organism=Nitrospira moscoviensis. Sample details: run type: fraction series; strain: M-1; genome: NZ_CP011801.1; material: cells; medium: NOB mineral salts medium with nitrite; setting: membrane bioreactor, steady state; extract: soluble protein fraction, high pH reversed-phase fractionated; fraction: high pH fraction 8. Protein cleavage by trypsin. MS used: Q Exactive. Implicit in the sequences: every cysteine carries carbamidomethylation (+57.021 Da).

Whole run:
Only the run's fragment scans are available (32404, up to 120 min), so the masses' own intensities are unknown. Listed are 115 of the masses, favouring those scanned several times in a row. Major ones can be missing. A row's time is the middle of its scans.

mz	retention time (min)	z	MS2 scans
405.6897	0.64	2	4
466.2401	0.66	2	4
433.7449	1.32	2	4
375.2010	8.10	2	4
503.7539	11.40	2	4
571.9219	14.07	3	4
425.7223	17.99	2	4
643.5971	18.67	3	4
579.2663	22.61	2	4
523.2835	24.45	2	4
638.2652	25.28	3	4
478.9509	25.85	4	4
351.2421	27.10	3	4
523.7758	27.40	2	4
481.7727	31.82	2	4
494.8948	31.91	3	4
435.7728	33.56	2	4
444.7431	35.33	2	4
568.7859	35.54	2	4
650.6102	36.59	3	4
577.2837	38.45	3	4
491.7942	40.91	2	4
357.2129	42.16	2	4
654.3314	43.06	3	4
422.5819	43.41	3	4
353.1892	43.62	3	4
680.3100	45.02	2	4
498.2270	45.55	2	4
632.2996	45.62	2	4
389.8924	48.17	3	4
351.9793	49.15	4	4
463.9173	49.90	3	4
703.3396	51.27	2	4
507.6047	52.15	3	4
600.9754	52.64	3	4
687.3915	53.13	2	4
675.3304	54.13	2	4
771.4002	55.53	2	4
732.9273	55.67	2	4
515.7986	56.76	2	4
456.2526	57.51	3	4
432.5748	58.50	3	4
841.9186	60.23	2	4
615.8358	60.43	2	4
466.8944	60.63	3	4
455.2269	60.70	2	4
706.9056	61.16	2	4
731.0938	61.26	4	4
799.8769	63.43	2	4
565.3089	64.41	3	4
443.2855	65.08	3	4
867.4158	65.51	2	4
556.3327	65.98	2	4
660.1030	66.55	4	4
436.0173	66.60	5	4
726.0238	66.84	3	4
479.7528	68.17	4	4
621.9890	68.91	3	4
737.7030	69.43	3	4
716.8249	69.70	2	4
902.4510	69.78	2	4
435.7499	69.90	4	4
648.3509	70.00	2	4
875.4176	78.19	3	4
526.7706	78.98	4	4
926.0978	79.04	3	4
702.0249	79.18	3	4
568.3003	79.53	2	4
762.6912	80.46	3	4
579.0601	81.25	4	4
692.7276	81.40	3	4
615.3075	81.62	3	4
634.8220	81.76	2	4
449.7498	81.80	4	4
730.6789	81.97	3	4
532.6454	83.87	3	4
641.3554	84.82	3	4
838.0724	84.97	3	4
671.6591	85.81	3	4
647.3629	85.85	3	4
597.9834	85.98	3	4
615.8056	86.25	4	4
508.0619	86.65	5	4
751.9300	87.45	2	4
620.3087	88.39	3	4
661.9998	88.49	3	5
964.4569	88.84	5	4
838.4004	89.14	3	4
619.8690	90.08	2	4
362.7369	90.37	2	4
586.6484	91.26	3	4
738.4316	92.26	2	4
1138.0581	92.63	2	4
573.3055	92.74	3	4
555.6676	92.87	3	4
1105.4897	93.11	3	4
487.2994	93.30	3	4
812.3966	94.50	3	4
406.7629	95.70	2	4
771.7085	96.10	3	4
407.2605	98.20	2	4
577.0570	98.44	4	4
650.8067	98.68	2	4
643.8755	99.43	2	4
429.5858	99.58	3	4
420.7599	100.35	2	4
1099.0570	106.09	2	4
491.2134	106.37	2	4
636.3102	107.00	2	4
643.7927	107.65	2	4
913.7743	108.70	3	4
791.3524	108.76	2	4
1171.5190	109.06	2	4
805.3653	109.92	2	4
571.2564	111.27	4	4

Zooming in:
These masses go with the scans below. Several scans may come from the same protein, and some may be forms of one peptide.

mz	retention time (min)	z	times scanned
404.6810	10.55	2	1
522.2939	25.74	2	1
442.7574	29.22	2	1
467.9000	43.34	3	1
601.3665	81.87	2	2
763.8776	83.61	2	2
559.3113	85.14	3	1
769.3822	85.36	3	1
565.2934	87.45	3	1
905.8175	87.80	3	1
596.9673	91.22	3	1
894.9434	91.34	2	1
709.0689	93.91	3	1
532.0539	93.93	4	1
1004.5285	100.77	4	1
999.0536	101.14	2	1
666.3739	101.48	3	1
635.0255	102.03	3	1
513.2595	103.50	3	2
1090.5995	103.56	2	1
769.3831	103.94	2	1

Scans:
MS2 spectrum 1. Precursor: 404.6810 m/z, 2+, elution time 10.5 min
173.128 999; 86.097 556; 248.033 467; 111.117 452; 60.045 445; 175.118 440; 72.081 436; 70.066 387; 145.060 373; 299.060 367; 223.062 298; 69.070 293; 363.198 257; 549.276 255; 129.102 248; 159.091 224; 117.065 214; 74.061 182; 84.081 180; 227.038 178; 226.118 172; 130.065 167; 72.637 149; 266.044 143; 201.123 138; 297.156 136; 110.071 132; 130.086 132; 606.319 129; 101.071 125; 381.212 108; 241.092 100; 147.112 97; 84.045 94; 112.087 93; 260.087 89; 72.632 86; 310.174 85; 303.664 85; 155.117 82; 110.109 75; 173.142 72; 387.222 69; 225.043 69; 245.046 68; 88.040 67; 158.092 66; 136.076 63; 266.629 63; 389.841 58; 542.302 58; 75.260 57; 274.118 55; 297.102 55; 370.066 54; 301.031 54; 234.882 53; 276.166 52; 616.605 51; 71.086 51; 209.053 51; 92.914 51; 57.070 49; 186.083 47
Peak annotations: a1 = 60.045; y1 = 175.118; b2 = 145.060; y3 = 363.198; y4 = 549.276; immonium W = 159.091; a2 = 117.065; immonium T = 74.061; immonium R-NH3 = 112.087; b3 = 260.087; immonium D = 88.040; y1-NH3 = 158.092; y4-NH3 2+ = 266.629; y2 = 276.166
Call: SGDWSTR (confidence 99%)
Source protein: DUF1207 domain-containing protein (NITMOv2_3970, A0A0K2GHL1)

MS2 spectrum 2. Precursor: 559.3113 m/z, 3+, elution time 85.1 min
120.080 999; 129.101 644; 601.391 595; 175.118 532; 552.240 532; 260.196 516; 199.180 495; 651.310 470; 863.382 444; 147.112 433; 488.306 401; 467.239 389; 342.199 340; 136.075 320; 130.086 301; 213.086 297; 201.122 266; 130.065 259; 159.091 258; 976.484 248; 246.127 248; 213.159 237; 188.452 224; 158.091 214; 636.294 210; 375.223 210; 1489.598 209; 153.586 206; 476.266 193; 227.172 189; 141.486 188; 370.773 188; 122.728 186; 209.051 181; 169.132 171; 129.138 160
Peak annotations: y1-H2O = 129.101; y5 = 601.391; b5 = 552.240; y2 = 260.196; b6 = 651.310; b8 = 863.382; y1 = 147.112; y4 = 488.306; internal LLD = 342.199; y1-NH3 = 130.086; y3 = 375.223
Call: ALDHDVPDLVLLDLK (confidence 99%)
Source protein: Acetoacetate metabolism regulatory protein AtoC (atoC, A0A0K2GF92)

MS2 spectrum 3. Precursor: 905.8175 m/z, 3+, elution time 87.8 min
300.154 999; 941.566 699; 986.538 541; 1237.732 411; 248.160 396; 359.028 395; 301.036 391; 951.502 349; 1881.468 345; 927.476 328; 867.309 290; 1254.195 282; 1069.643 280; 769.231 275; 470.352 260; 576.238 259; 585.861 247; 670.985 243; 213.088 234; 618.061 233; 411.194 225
Peak annotations: b3 = 300.154; y9 = 941.566; y19 2+ = 986.538; y2 = 248.160; internal PD = 213.088
Call: IGELTTEAGPDSFLSQKPAGLELITK (confidence 60%)
Source protein: Coproporphyrinogen III oxidase (hemY, A0A0K2G9A8), if the peptide is right

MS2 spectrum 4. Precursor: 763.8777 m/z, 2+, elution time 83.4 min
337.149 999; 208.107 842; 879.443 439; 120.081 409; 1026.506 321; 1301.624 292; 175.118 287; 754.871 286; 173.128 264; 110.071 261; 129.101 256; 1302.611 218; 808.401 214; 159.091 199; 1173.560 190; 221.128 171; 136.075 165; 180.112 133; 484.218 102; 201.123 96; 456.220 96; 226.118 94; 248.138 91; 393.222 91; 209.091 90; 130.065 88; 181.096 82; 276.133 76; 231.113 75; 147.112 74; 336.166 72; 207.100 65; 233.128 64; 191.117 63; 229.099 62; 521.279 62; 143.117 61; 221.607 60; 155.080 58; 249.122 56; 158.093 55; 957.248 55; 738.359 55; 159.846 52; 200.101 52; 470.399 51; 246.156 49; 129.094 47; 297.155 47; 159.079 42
Peak annotations: b3-NH3 = 337.149; b2-H2O = 208.107; y7 = 879.443; immonium F = 120.081; y8 = 1026.506; y10 = 1301.624; y1 = 175.118; precursor-H2O 2+ = 754.871; y6 = 808.401; immonium W = 159.091; y9 = 1173.560; b4-NH3 = 484.218; b2 = 226.118; internal QF-CO = 248.138; y3 = 393.222; b2-NH3 = 209.091; internal QF = 276.133; b3-H2O = 336.166; y4 = 521.279; y1-NH3 = 158.093; y2 = 246.156
Call: QPQFFATWQFAR (confidence 99%)
Source protein: DUF1207 domain-containing protein (NITMOv2_3970, A0A0K2GHL1)

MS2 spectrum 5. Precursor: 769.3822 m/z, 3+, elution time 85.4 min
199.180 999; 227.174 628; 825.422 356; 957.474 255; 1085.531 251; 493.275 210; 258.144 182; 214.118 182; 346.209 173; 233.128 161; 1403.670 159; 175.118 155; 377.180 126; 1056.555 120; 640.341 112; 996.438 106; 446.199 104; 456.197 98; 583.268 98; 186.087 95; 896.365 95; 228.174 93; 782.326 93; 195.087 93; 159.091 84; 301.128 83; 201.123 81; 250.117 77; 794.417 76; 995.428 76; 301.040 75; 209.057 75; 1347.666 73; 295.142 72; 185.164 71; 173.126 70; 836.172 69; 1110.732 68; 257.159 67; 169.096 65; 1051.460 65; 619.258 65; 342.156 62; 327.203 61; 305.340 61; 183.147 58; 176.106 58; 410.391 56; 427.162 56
Peak annotations: a2 = 199.180; b2 = 227.174; y7 = 825.422; y9 = 1085.531; y4 = 493.275; y2-NH3 = 258.144; internal VN = 214.118; y3 = 346.209; y12 = 1403.670; internal VNY = 377.180; y5 = 640.341; internal PYGQ = 446.199; internal HGFN = 456.197; internal GQ = 186.087; internal HG = 195.087; internal YH = 301.128; internal FF = 295.142; y2-H2O = 257.159; internal HGF = 342.156; internal LVN = 327.203
Call: ILVNYYHGFNPYGQFFAQK (confidence 90%)
Source protein: DUF1207 domain-containing protein (NITMOv2_3970, A0A0K2GHL1)

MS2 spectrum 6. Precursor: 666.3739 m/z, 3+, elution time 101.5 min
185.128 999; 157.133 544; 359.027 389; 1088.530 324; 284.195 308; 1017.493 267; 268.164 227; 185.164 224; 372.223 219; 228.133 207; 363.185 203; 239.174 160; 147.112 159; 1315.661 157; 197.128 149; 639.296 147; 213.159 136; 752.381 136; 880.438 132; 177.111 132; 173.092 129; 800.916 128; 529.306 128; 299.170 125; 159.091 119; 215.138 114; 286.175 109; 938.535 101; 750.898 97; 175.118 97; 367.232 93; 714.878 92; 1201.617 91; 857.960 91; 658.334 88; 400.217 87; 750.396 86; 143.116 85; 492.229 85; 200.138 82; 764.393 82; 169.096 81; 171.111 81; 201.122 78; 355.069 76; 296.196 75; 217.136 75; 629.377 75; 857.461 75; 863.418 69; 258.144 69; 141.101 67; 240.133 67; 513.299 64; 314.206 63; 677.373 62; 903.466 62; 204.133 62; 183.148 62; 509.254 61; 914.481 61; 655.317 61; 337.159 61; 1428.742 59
Peak annotations: b2 = 185.128; a2 = 157.133; y9 = 1088.530; b3 = 284.195; y8 = 1017.493; internal LTA-H2O = 268.164; internal VL-CO = 185.164; internal IN = 228.133; y3 = 363.185; y1 = 147.112; y11 = 1315.661; internal LT-H2O = 197.128; y5 = 639.296; internal VL = 213.159; y6 = 752.381; y7 = 880.438; y3-H2O 2+ = 173.092; y14 2+ = 800.916; internal AIN = 299.170; internal LT = 215.138; internal LTA = 286.175; y13 2+ 13C = 750.898; y12 2+ = 714.878; y10 = 1201.617; y15 2+ 13C = 857.960; y11 2+ = 658.334; internal TAIN = 400.217; y13 2+ = 750.396; internal AV-CO = 143.116; y4 = 492.229; internal IN-CO = 200.138; internal AV = 171.111; internal VLT-H2O = 296.196; y15 2+ = 857.461; y7-NH3 = 863.418; y2-H2O = 258.144; internal VLT = 314.206; y8 2+ = 509.254; internal AHQ = 337.159; y12 = 1428.742
Call: LAVLTAINIAHQLFESEK (confidence 99%)
Source protein: Cell division protein ZapA (NITMOv2_4172, A0A0K2GIV8)

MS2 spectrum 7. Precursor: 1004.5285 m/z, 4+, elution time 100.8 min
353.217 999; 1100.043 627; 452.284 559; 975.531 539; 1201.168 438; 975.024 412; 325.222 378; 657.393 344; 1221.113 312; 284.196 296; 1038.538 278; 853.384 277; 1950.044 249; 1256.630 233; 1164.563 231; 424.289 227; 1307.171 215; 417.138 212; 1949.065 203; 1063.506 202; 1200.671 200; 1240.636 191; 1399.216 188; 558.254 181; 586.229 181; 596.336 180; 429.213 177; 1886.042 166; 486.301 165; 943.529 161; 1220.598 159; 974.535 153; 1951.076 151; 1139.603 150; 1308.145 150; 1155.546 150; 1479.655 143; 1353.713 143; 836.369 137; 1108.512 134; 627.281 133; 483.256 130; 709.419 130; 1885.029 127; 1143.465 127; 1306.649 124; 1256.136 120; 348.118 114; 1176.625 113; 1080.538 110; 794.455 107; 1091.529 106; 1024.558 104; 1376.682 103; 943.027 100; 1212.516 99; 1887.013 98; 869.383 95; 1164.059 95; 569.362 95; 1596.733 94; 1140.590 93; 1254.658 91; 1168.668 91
Peak annotations: -
Call: not identified

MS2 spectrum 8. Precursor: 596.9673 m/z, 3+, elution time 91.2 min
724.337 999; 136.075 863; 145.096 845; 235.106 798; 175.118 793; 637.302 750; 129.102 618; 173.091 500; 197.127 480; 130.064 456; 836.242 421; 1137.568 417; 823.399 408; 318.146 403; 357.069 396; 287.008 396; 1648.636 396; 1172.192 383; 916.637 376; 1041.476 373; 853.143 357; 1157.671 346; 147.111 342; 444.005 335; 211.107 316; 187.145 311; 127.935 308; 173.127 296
Peak annotations: y6 = 724.337; a2 = 145.096; y1 = 175.118; y5 = 637.302; b2 = 173.091; y7 = 823.399; internal SMV = 318.146; y9 = 1041.476
Call: TALFTTISMVSNFSNR (confidence 90%)
Source protein: Membrane-bound lytic murein transglycosylase C (mltC, A0A0K2GB66)

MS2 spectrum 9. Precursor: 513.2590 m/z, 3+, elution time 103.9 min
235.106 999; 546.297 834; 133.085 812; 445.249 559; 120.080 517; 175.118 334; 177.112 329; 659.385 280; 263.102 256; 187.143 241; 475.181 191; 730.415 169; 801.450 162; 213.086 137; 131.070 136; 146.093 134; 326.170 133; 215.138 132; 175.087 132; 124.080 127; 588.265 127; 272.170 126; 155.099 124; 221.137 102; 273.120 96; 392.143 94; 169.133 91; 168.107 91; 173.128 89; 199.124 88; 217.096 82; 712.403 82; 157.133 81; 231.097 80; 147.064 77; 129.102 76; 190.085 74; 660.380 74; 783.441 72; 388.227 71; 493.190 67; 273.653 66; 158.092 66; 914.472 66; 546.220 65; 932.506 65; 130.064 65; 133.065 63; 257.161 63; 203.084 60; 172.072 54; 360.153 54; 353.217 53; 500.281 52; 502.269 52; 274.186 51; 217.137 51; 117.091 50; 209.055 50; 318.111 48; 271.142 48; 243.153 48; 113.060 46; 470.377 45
Peak annotations: a2 = 235.106; y5 = 546.297; y4 = 445.249; immonium F = 120.080; y1 = 175.118; y6 = 659.385; b2 = 263.102; internal TI-CO = 187.143; b4-H2O = 475.181; y7 = 730.415; y8 = 801.450; internal ET-H2O = 213.086; internal TI = 215.138; b5-H2O = 588.265; internal TGN = 273.120; b3 = 392.143; y7-H2O = 712.403; internal ET = 231.097; y8-H2O = 783.441; y3 = 388.227; b4 = 493.190; y5 2+ = 273.653; y1-NH3 = 158.092; y2-NH3 = 257.161; internal MA = 203.084; internal GN = 172.072; y2 = 274.186
Call: DFETIMAALTGNVR (confidence 99%)
Source protein: Membrane-bound lytic murein transglycosylase C (mltC, A0A0K2GB66)

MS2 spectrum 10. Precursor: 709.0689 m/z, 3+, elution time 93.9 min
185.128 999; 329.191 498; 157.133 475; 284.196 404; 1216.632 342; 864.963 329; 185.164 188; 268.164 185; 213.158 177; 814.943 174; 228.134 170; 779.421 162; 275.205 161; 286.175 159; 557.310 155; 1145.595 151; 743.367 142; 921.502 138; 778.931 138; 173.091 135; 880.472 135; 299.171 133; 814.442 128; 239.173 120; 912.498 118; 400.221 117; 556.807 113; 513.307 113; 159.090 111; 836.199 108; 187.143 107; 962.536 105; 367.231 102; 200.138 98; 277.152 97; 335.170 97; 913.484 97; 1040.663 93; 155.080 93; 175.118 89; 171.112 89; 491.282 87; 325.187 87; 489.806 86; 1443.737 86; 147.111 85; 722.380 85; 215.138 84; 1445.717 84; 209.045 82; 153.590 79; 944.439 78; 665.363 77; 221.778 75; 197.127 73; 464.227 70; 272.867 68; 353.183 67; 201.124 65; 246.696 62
Compared with scan 6, the neutral mass is about 128.09 Da heavier. Recurring here: scan 6's b2, b3 and y1. Shifted by that mass: scan 6's y3 to 491.282 (y4 here), y6 to 880.472 (y7 here), y8 to 1145.595 (y9 here), y9 to 1216.632 (y10 here), y11 to 1443.737 (y12 here).
Peak annotations: b2 = 185.128; a2 = 157.133; b3 = 284.196; y10 = 1216.632; y15 2+ = 864.963; internal VL-CO = 185.164; internal LTA-H2O = 268.164; internal VL = 213.158; y14 2+ 13C = 814.943; internal IN = 228.134; y2 = 275.205; internal LTA = 286.175; y9 = 1145.595; y16 2+ = 921.502; y13 2+ = 778.931; internal TA = 173.091; y7 = 880.472; internal AIN = 299.171; y14 2+ = 814.442; y16-H2O 2+ = 912.498; internal LT-CO = 187.143; y17-NH3 2+ = 962.536; internal IN-CO = 200.138; internal TA-H2O = 155.080; internal AV = 171.112; y4 = 491.282; y12 = 1443.737; y1 = 147.111; y12 2+ = 722.380; internal LT = 215.138; y11 2+ = 665.363; internal LT-H2O = 197.127
Call: LAVLTAINIAHQLFESEKK (confidence 99%)
Source protein: Cell division protein ZapA (NITMOv2_4172, A0A0K2GIV8)

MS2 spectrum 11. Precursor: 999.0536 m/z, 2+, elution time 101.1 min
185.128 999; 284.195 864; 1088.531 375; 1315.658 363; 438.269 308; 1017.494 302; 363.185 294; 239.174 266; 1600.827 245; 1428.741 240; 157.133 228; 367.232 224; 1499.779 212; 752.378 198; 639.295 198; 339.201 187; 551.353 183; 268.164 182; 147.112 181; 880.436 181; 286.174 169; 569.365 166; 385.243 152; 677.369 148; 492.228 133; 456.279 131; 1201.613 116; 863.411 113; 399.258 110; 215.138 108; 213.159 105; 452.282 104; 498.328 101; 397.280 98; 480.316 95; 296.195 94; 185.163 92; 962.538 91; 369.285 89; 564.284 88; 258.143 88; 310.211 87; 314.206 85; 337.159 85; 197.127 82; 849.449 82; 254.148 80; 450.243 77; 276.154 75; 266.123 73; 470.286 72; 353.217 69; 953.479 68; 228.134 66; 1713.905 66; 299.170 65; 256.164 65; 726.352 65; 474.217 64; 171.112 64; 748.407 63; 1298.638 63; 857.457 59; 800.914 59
Same neutral mass as scan 6, in a different charge state and at about the same time. The peaks in common include that scan's y7, y8, y9, y10, y11, y12, y14 2+ and y15 2+.
Peak annotations: b2 = 185.128; b3 = 284.195; y9 = 1088.531; y11 = 1315.658; y8 = 1017.494; y3 = 363.185; y14 = 1600.827; y12 = 1428.741; a2 = 157.133; y13 = 1499.779; y6 = 752.378; y5 = 639.295; b6-H2O = 551.353; internal LTA-H2O = 268.164; y1 = 147.112; y7 = 880.436; internal LTA = 286.174; b6 = 569.365; internal AVLT = 385.243; y4 = 492.228; y10 = 1201.613; y7-NH3 = 863.411; internal LTAI = 399.258; internal LT = 215.138; internal VL = 213.159; b5 = 498.328; b4 = 397.280; b5-H2O = 480.316; internal VLT-H2O = 296.195; internal VL-CO = 185.163; a4 = 369.285; y2-H2O = 258.143; internal VLT = 314.206; internal AHQ = 337.159; internal LT-H2O = 197.127; internal IAHQ = 450.243; y2 = 276.154; internal HQ = 266.123; internal IN = 228.134; y15 = 1713.905; internal AIN = 299.170; y4-H2O = 474.217; internal AV = 171.112; y11-NH3 = 1298.638; y15 2+ = 857.457; y14 2+ = 800.914
Call: LAVLTAINIAHQLFESEK (confidence 99%)
Source protein: Cell division protein ZapA (NITMOv2_4172, A0A0K2GIV8)

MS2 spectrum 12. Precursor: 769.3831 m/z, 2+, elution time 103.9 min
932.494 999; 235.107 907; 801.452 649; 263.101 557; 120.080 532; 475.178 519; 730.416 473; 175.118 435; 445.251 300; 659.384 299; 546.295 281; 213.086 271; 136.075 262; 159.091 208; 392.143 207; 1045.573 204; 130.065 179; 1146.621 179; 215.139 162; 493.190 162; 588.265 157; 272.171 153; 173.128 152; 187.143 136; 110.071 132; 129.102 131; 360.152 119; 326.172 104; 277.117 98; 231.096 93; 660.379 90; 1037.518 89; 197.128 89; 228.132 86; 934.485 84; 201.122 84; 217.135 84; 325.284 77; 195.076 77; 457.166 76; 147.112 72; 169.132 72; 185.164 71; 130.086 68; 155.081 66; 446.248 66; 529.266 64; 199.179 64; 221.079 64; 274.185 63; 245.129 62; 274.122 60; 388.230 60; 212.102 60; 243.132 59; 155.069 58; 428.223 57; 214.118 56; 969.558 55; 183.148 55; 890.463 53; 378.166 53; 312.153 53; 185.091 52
The same neutral mass as scan 9, in a different charge state and at about the same time. The peaks in common include that scan's y1, y2, y3, y4, y5, y6, y7 and y8.
Peak annotations: y9 = 932.494; a2 = 235.107; y8 = 801.452; b2 = 263.101; immonium F = 120.080; b4-H2O = 475.178; y7 = 730.416; y1 = 175.118; y4 = 445.251; y6 = 659.384; y5 = 546.295; internal ET-H2O = 213.086; b3 = 392.143; y10 = 1045.573; y11 = 1146.621; internal TI = 215.139; b4 = 493.190; b5-H2O = 588.265; internal TI-CO = 187.143; internal FET-H2O = 360.152; internal FE = 277.117; internal ET = 231.096; internal TI-H2O = 197.128; internal IM-CO = 217.135; y5-NH3 = 529.266; y2 = 274.185; internal IM = 245.129; internal MAA = 274.122; y3 = 388.230; y4-NH3 = 428.223; internal NV = 214.118; internal FET = 378.166
Call: DFETIMAALTGNVR (confidence 99%)
Source protein: Membrane-bound lytic murein transglycosylase C (mltC, A0A0K2GB66)

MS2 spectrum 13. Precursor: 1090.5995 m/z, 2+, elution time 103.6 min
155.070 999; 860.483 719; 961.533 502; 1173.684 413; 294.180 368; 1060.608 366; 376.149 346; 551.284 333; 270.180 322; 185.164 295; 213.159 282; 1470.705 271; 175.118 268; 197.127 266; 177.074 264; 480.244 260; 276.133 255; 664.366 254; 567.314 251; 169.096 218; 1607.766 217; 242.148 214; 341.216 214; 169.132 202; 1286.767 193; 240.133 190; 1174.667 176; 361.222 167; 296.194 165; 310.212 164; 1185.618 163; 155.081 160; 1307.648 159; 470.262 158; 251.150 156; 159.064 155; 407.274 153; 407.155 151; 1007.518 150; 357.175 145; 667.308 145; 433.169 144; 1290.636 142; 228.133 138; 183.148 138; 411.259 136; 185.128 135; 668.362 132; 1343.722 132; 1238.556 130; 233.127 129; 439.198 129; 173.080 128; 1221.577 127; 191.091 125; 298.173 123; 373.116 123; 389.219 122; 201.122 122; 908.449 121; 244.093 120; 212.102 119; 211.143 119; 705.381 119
Peak annotations: y8 = 860.483; y9 = 961.533; y11 = 1173.684; y2 = 294.180; y10 = 1060.608; y5 = 551.284; b3 = 270.180; a2 = 185.164; b2 = 213.159; y4 = 480.244; internal GAF = 276.133; y6 = 664.366; internal PVLAAD = 567.314; internal LGA = 242.148; b4 = 341.216; y12 = 1286.767; internal PVL = 310.212; internal DQLL = 470.262; internal YDQ = 407.155; b9 = 1007.518; internal DQL = 357.175; internal LVTP = 411.259; internal GAFY = 439.198; internal VTP = 298.173; internal LGAF = 389.219
Call: VLGAFYDQLLVTPVLAADFK (confidence 99%)
Source protein: DUF1207 domain-containing protein (NITMOv2_3970, A0A0K2GHL1)

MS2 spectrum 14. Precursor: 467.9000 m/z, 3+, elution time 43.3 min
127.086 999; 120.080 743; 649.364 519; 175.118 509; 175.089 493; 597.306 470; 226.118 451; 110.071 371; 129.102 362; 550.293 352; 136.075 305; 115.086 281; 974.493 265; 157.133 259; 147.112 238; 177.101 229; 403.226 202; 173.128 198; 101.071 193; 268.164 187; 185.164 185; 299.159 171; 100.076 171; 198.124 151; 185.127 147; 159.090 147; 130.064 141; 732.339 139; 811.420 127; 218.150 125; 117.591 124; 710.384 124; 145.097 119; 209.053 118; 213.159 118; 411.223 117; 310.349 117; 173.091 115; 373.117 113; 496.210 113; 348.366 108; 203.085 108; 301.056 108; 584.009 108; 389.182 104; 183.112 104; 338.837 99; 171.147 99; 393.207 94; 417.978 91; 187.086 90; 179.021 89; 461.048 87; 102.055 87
Peak annotations: y1 = 175.118; a2 = 175.089; y5 = 597.306; immonium H = 110.071; immonium Y = 136.075; y8 = 974.493; y3 = 403.226; immonium Q = 101.071; y5 2+ = 299.159; y7 = 811.420; y6 = 710.384; b2 = 203.085; internal PQY = 389.182
Call: AMPQYTIGHLDR (confidence 99%)
Source protein: Coproporphyrinogen III oxidase (hemY, A0A0K2G9A8)

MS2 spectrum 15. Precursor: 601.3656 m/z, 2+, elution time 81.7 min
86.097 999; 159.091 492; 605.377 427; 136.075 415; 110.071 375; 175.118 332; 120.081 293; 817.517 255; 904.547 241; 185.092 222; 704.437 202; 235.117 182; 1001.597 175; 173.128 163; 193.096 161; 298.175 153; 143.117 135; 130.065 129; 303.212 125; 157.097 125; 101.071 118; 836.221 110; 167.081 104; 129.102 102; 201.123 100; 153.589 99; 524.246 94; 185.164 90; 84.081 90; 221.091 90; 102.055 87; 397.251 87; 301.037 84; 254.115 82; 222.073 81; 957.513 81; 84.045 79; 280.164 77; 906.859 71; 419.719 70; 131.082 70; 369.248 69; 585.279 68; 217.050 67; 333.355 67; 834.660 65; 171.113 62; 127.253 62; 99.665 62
Peak annotations: immonium L/I = 86.097; y5 = 605.377; y1 = 175.118; immonium F = 120.081; y7 = 817.517; y8 = 904.547; internal SP = 185.092; y6 = 704.437; y9 = 1001.597; a2 = 173.128; b3 = 298.175; internal AV-CO = 143.117; internal SP-CO = 157.097; internal SP-H2O = 167.081; b2 = 201.123; b3-H2O = 280.164; internal AV = 171.113
Call: ISPSLVFAVIR (confidence 99%)
Source protein: Membrane-bound lytic murein transglycosylase C (mltC, A0A0K2GB66)

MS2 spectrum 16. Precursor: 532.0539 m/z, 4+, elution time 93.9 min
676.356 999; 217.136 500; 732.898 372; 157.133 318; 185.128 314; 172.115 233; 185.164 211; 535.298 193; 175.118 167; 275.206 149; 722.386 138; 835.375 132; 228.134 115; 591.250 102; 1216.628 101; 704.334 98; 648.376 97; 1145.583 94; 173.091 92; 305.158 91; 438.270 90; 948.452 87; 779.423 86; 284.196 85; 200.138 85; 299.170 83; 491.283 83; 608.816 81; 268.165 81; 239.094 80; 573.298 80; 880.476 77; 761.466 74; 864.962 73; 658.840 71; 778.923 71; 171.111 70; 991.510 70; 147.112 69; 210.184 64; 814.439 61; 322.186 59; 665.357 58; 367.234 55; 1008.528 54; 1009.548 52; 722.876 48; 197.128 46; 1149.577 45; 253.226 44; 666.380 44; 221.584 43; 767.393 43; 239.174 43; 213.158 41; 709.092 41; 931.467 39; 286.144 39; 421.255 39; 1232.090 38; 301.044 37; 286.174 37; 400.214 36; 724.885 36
Same neutral mass as scan 10, in a different charge state and at about the same time. Recurring here: that scan's y7, y9, y10, y11 2+, y12 2+, y13 2+, y14 2+ and y15 2+.
Peak annotations: a2 = 157.133; b2 = 185.128; y2 = 275.206; y12 2+ = 722.386; y10 = 1216.628; y9 = 1145.583; y13 2+ 13C = 779.423; b3 = 284.196; internal AIN = 299.170; y4 = 491.283; y10 2+ = 608.816; internal LTA-H2O = 268.165; y9 2+ = 573.298; y7 = 880.476; y15 2+ = 864.962; y13 2+ = 778.923; y8-NH3 = 991.510; y1 = 147.112; y14 2+ = 814.439; internal IAH = 322.186; y11 2+ = 665.357; y8 = 1008.528; y6 = 767.393; internal LTA = 286.174; internal TAIN = 400.214
Call: LAVLTAINIAHQLFESEKK (confidence 99%)
Source protein: Cell division protein ZapA (NITMOv2_4172, A0A0K2GIV8)

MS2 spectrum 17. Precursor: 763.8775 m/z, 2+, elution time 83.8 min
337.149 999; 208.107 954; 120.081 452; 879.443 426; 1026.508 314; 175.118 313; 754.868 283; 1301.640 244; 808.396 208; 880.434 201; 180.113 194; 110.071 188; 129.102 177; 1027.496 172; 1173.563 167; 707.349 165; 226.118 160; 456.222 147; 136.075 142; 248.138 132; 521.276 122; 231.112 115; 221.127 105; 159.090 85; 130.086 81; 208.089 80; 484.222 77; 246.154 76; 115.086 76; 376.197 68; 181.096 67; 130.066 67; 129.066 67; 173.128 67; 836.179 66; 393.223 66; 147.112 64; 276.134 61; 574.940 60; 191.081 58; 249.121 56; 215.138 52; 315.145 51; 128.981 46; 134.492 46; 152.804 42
The same precursor as scan 4 and at about the same time. Recurring here: scan 4's y2, y3, y4, y6, y7, y8, y9 and y10.
Peak annotations: b3-NH3 = 337.149; b2-H2O = 208.107; immonium F = 120.081; y7 = 879.443; y8 = 1026.508; y1 = 175.118; precursor-H2O 2+ = 754.868; y10 = 1301.640; y6 = 808.396; y9 = 1173.563; y5 = 707.349; b2 = 226.118; internal QF-CO = 248.138; y4 = 521.276; immonium W = 159.090; b4-NH3 = 484.222; y2 = 246.154; y3-NH3 = 376.197; y3 = 393.223; internal QF = 276.134; internal WQ = 315.145
Call: QPQFFATWQFAR (confidence 99%)
Source protein: DUF1207 domain-containing protein (NITMOv2_3970, A0A0K2GHL1)

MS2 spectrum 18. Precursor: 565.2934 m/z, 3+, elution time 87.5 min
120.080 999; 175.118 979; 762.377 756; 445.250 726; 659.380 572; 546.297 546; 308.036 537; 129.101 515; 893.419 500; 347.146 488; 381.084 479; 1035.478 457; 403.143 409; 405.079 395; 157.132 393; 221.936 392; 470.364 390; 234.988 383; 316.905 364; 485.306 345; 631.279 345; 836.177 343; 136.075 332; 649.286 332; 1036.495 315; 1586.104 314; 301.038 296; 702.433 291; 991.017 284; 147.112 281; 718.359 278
Relative to scan 9, the neutral mass is about 156.10 Da heavier. Recurring here: that scan's y1, y4, y5 and y6. Shifted by that mass: scan 9's b4 to 649.286 (b5 here).
Peak annotations: immonium F = 120.080; y1 = 175.118; b6 = 762.377; y4 = 445.250; y6 = 659.380; y5 = 546.297; b7 = 893.419; b9 = 1035.478; b5-H2O = 631.279; b5 = 649.286
Call: RDFETIMAALTGNVR (confidence 99%)
Source protein: Membrane-bound lytic murein transglycosylase C (mltC, A0A0K2GB66)

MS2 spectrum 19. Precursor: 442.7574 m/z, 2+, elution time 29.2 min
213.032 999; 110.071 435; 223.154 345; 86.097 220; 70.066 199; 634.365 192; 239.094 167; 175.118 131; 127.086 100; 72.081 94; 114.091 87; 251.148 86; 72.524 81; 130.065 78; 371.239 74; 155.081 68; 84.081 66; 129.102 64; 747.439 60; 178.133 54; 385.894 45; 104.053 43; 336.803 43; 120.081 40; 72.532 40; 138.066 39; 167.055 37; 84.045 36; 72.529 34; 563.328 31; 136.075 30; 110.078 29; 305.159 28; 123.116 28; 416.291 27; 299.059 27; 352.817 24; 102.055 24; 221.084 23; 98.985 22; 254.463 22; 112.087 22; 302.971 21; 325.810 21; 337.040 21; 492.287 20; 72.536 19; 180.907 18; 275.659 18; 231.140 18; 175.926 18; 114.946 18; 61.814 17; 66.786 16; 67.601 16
Peak annotations: immonium H = 110.071; a2 = 223.154; immonium L/I = 86.097; y6 = 634.365; y1 = 175.118; b2 = 251.148; y7 = 747.439; immonium F = 120.081; b6 = 563.328; y2-NH3 = 305.159; immonium R-NH3 = 112.087; y4 = 492.287
Call: HIAAGLFR (confidence 99%)
Source protein: Acetoacetate metabolism regulatory protein AtoC (atoC, A0A0K2GF92)

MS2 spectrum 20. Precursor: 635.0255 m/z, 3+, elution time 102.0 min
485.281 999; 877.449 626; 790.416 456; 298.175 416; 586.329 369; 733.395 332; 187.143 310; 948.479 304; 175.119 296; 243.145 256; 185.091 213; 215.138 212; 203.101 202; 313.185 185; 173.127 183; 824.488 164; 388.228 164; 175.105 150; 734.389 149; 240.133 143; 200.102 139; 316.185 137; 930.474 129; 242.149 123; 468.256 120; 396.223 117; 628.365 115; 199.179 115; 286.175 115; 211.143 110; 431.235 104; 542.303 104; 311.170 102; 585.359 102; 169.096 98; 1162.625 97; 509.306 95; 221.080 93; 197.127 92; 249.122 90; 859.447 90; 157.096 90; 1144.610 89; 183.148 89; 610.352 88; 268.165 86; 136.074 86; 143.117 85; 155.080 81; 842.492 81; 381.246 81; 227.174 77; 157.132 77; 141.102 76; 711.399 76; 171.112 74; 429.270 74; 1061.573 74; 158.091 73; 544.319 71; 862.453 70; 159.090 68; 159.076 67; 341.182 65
Peak annotations: y5 = 485.281; y9 = 877.449; y8 = 790.416; b3-H2O = 298.175; y6 = 586.329; y7 = 733.395; internal TL-CO = 187.143; y10 = 948.479; y1 = 175.119; y5 2+ = 243.145; b2-H2O = 185.091; internal TL = 215.138; b2 = 203.101; internal LQA = 313.185; b8-H2O = 824.488; y4 = 388.228; a2 = 175.105; internal PAA = 240.133; internal QA = 200.102; b3 = 316.185; y10-H2O = 930.474; internal LQ = 242.149; y5-NH3 = 468.256; b6 = 628.365; internal LL-CO = 199.179; internal AIT = 286.175; internal PAAA = 311.170; internal PA = 169.096; y12 = 1162.625; internal TL-H2O = 197.127; internal FT = 249.122; y9-H2O = 859.447; y12-H2O = 1144.610; b6-H2O = 610.352; internal AIT-H2O = 268.165; b8 = 842.492; internal LL = 227.174; internal PA-CO = 141.102; b4 = 429.270; y11 = 1061.573; y1-NH3 = 158.091; internal AS = 159.076; internal TPAA = 341.182
Call: TTLLQAITLASGFTPAAAR (confidence 99%)
Source protein: Putative Polysaccharide export protein (NITMOv2_3416, A0A0K2GFS0)

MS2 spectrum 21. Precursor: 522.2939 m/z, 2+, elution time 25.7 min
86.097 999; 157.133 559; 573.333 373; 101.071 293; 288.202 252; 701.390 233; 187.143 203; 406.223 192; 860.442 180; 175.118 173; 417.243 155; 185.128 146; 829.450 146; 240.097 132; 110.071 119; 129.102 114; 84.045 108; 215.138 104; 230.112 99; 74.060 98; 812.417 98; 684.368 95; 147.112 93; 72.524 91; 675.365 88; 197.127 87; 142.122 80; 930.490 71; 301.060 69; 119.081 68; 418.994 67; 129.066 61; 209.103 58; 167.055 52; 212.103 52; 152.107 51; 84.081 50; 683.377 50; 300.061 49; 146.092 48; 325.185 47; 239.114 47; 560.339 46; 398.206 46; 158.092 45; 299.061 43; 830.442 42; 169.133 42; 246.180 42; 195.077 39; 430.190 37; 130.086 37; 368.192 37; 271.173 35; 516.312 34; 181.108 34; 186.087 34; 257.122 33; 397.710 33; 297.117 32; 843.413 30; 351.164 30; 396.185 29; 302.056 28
Peak annotations: immonium L/I = 86.097; y5 = 573.333; immonium Q = 101.071; y2 = 288.202; y6 = 701.390; a2 = 187.143; y7-H2O 2+ = 406.223; y1 = 175.118; y3 = 417.243; y7 = 829.450; immonium E-H2O = 84.045; b2 = 215.138; internal TQ = 230.112; immonium T = 74.060; y7-NH3 = 812.417; y6-NH3 = 684.368; b2-H2O = 197.127; y8 = 930.490; internal TQ-H2O = 212.103; y6-H2O = 683.377; b3-H2O = 325.185; y1-NH3 = 158.092; y2-NH3 = 271.173; y4 = 516.312; internal QG = 186.087; internal QQ = 257.122
Call: LTQQGVELR (confidence 99%)
Source protein: Coproporphyrinogen III oxidase (hemY, A0A0K2G9A8)

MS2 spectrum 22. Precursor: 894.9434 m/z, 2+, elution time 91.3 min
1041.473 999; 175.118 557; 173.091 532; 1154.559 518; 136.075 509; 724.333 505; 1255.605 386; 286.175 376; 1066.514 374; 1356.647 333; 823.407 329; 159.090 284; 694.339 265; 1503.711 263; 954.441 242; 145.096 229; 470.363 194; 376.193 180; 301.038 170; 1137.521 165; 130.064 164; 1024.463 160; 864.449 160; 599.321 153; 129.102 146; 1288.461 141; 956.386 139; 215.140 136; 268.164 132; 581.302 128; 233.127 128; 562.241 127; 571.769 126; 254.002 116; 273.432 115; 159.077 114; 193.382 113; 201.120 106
The same neutral mass as scan 8, in a different charge state and at about the same time. The peaks in common include that scan's b2, y1, y6, y7 and y9.
Peak annotations: y9 = 1041.473; y1 = 175.118; b2 = 173.091; y10 = 1154.559; y6 = 724.333; y11 = 1255.605; b3 = 286.175; y12 = 1356.647; y7 = 823.407; y13 = 1503.711; y8 = 954.441; a2 = 145.096; y3 = 376.193; y10-NH3 = 1137.521; b3-H2O = 268.164; internal IS = 201.120
Call: TALFTTISMVSNFSNR (confidence 99%)
Source protein: Membrane-bound lytic murein transglycosylase C (mltC, A0A0K2GB66)

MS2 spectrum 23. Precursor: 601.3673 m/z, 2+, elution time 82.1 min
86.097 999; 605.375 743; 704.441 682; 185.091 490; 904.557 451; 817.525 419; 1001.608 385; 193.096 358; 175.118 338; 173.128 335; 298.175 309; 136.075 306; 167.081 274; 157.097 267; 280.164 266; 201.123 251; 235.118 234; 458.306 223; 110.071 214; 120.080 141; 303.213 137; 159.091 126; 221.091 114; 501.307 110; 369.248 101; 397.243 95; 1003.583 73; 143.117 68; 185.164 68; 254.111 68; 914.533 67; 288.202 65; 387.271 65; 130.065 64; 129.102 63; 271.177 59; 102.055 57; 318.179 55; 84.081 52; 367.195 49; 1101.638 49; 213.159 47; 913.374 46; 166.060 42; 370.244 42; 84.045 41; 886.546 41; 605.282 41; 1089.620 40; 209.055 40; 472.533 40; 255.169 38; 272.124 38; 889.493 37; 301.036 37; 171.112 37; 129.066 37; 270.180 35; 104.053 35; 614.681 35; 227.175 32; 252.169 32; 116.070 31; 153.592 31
Same precursor as scan 15 and at about the same time. Recurring here: scan 15's b2, b3, y1, y5, y6, y7, y8 and y9.
Peak annotations: immonium L/I = 86.097; y5 = 605.375; y6 = 704.441; internal SP = 185.091; y8 = 904.557; y7 = 817.525; y9 = 1001.608; y1 = 175.118; a2 = 173.128; b3 = 298.175; internal SP-H2O = 167.081; internal SP-CO = 157.097; b3-H2O = 280.164; b2 = 201.123; y4 = 458.306; immonium F = 120.080; y9 2+ = 501.307; internal PSLV = 397.243; internal AV-CO = 143.117; internal LV-CO = 185.164; internal SPS-H2O = 254.111; b9 = 914.533; y2 = 288.202; y3 = 387.271; y2-NH3 = 271.177; internal VFA = 318.179; b4-H2O = 367.195; internal LV = 213.159; y3-NH3 = 370.244; y8-H2O = 886.546; internal SPS = 272.124; internal AV = 171.112; a3 = 270.180
Call: ISPSLVFAVIR (confidence 99%)
Source protein: Membrane-bound lytic murein transglycosylase C (mltC, A0A0K2GB66)

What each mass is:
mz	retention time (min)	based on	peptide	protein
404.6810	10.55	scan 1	SGDWSTR	DUF1207 domain-containing protein (A0A0K2GHL1)
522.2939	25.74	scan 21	LTQQGVELR	hemY
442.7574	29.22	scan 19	HIAAGLFR	atoC
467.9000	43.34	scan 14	AMPQYTIGHLDR	hemY
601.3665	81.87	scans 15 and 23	ISPSLVFAVIR	mltC
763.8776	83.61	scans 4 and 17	QPQFFATWQFAR	DUF1207 domain-containing protein (A0A0K2GHL1)
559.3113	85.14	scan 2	ALDHDVPDLVLLDLK	atoC
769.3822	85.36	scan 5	ILVNYYHGFNPYGQFFAQK	DUF1207 domain-containing protein (A0A0K2GHL1)
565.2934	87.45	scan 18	RDFETIMAALTGNVR	mltC
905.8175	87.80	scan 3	IGELTTEAGPDSFLSQKPAGLELITK (uncertain)	hemY, if the peptide is right
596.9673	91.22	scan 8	TALFTTISMVSNFSNR	mltC
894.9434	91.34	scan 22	TALFTTISMVSNFSNR	mltC
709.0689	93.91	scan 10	LAVLTAINIAHQLFESEKK	Cell division protein ZapA (A0A0K2GIV8)
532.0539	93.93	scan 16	LAVLTAINIAHQLFESEKK	Cell division protein ZapA (A0A0K2GIV8)
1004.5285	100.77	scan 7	unknown	-
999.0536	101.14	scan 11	LAVLTAINIAHQLFESEK	Cell division protein ZapA (A0A0K2GIV8)
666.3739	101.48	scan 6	LAVLTAINIAHQLFESEK	Cell division protein ZapA (A0A0K2GIV8)
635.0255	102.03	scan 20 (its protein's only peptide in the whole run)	TTLLQAITLASGFTPAAAR	Putative Polysaccharide export protein (A0A0K2GFS0) (rests on one peptide)
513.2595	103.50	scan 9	DFETIMAALTGNVR	mltC
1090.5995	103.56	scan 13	VLGAFYDQLLVTPVLAADFK	DUF1207 domain-containing protein (A0A0K2GHL1)
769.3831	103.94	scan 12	DFETIMAALTGNVR	mltC

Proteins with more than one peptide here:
- Scans 1, 4, 5, 13 and 17: 4 peptides of DUF1207 domain-containing protein (NITMOv2_3970, A0A0K2GHL1). These scans cover residues 76-87, 154-160, 239-258 and 288-306 of its 318 residues.
- Scans 2 and 19: 2 peptides of Acetoacetate metabolism regulatory protein AtoC (atoC, A0A0K2GF92). These scans cover residues 41-55 and 291-298 of its 463 residues.
- Scans 6, 10, 11 and 16: 2 peptides of Cell division protein ZapA (NITMOv2_4172, A0A0K2GIV8). These scans cover residues 51-69 of its 98 residues.
- Scans 8, 9, 12, 15, 18, 22 and 23: 4 peptides of Membrane-bound lytic murein transglycosylase C (mltC, A0A0K2GB66). These scans cover residues 75-89, 217-232 and 250-260 of its 410 residues.
- Scans 14 and 21: 2 peptides of Coproporphyrinogen III oxidase (hemY, A0A0K2G9A8). These scans cover residues 246-254 and 422-433 of its 483 residues. Scan 3 may belong here too.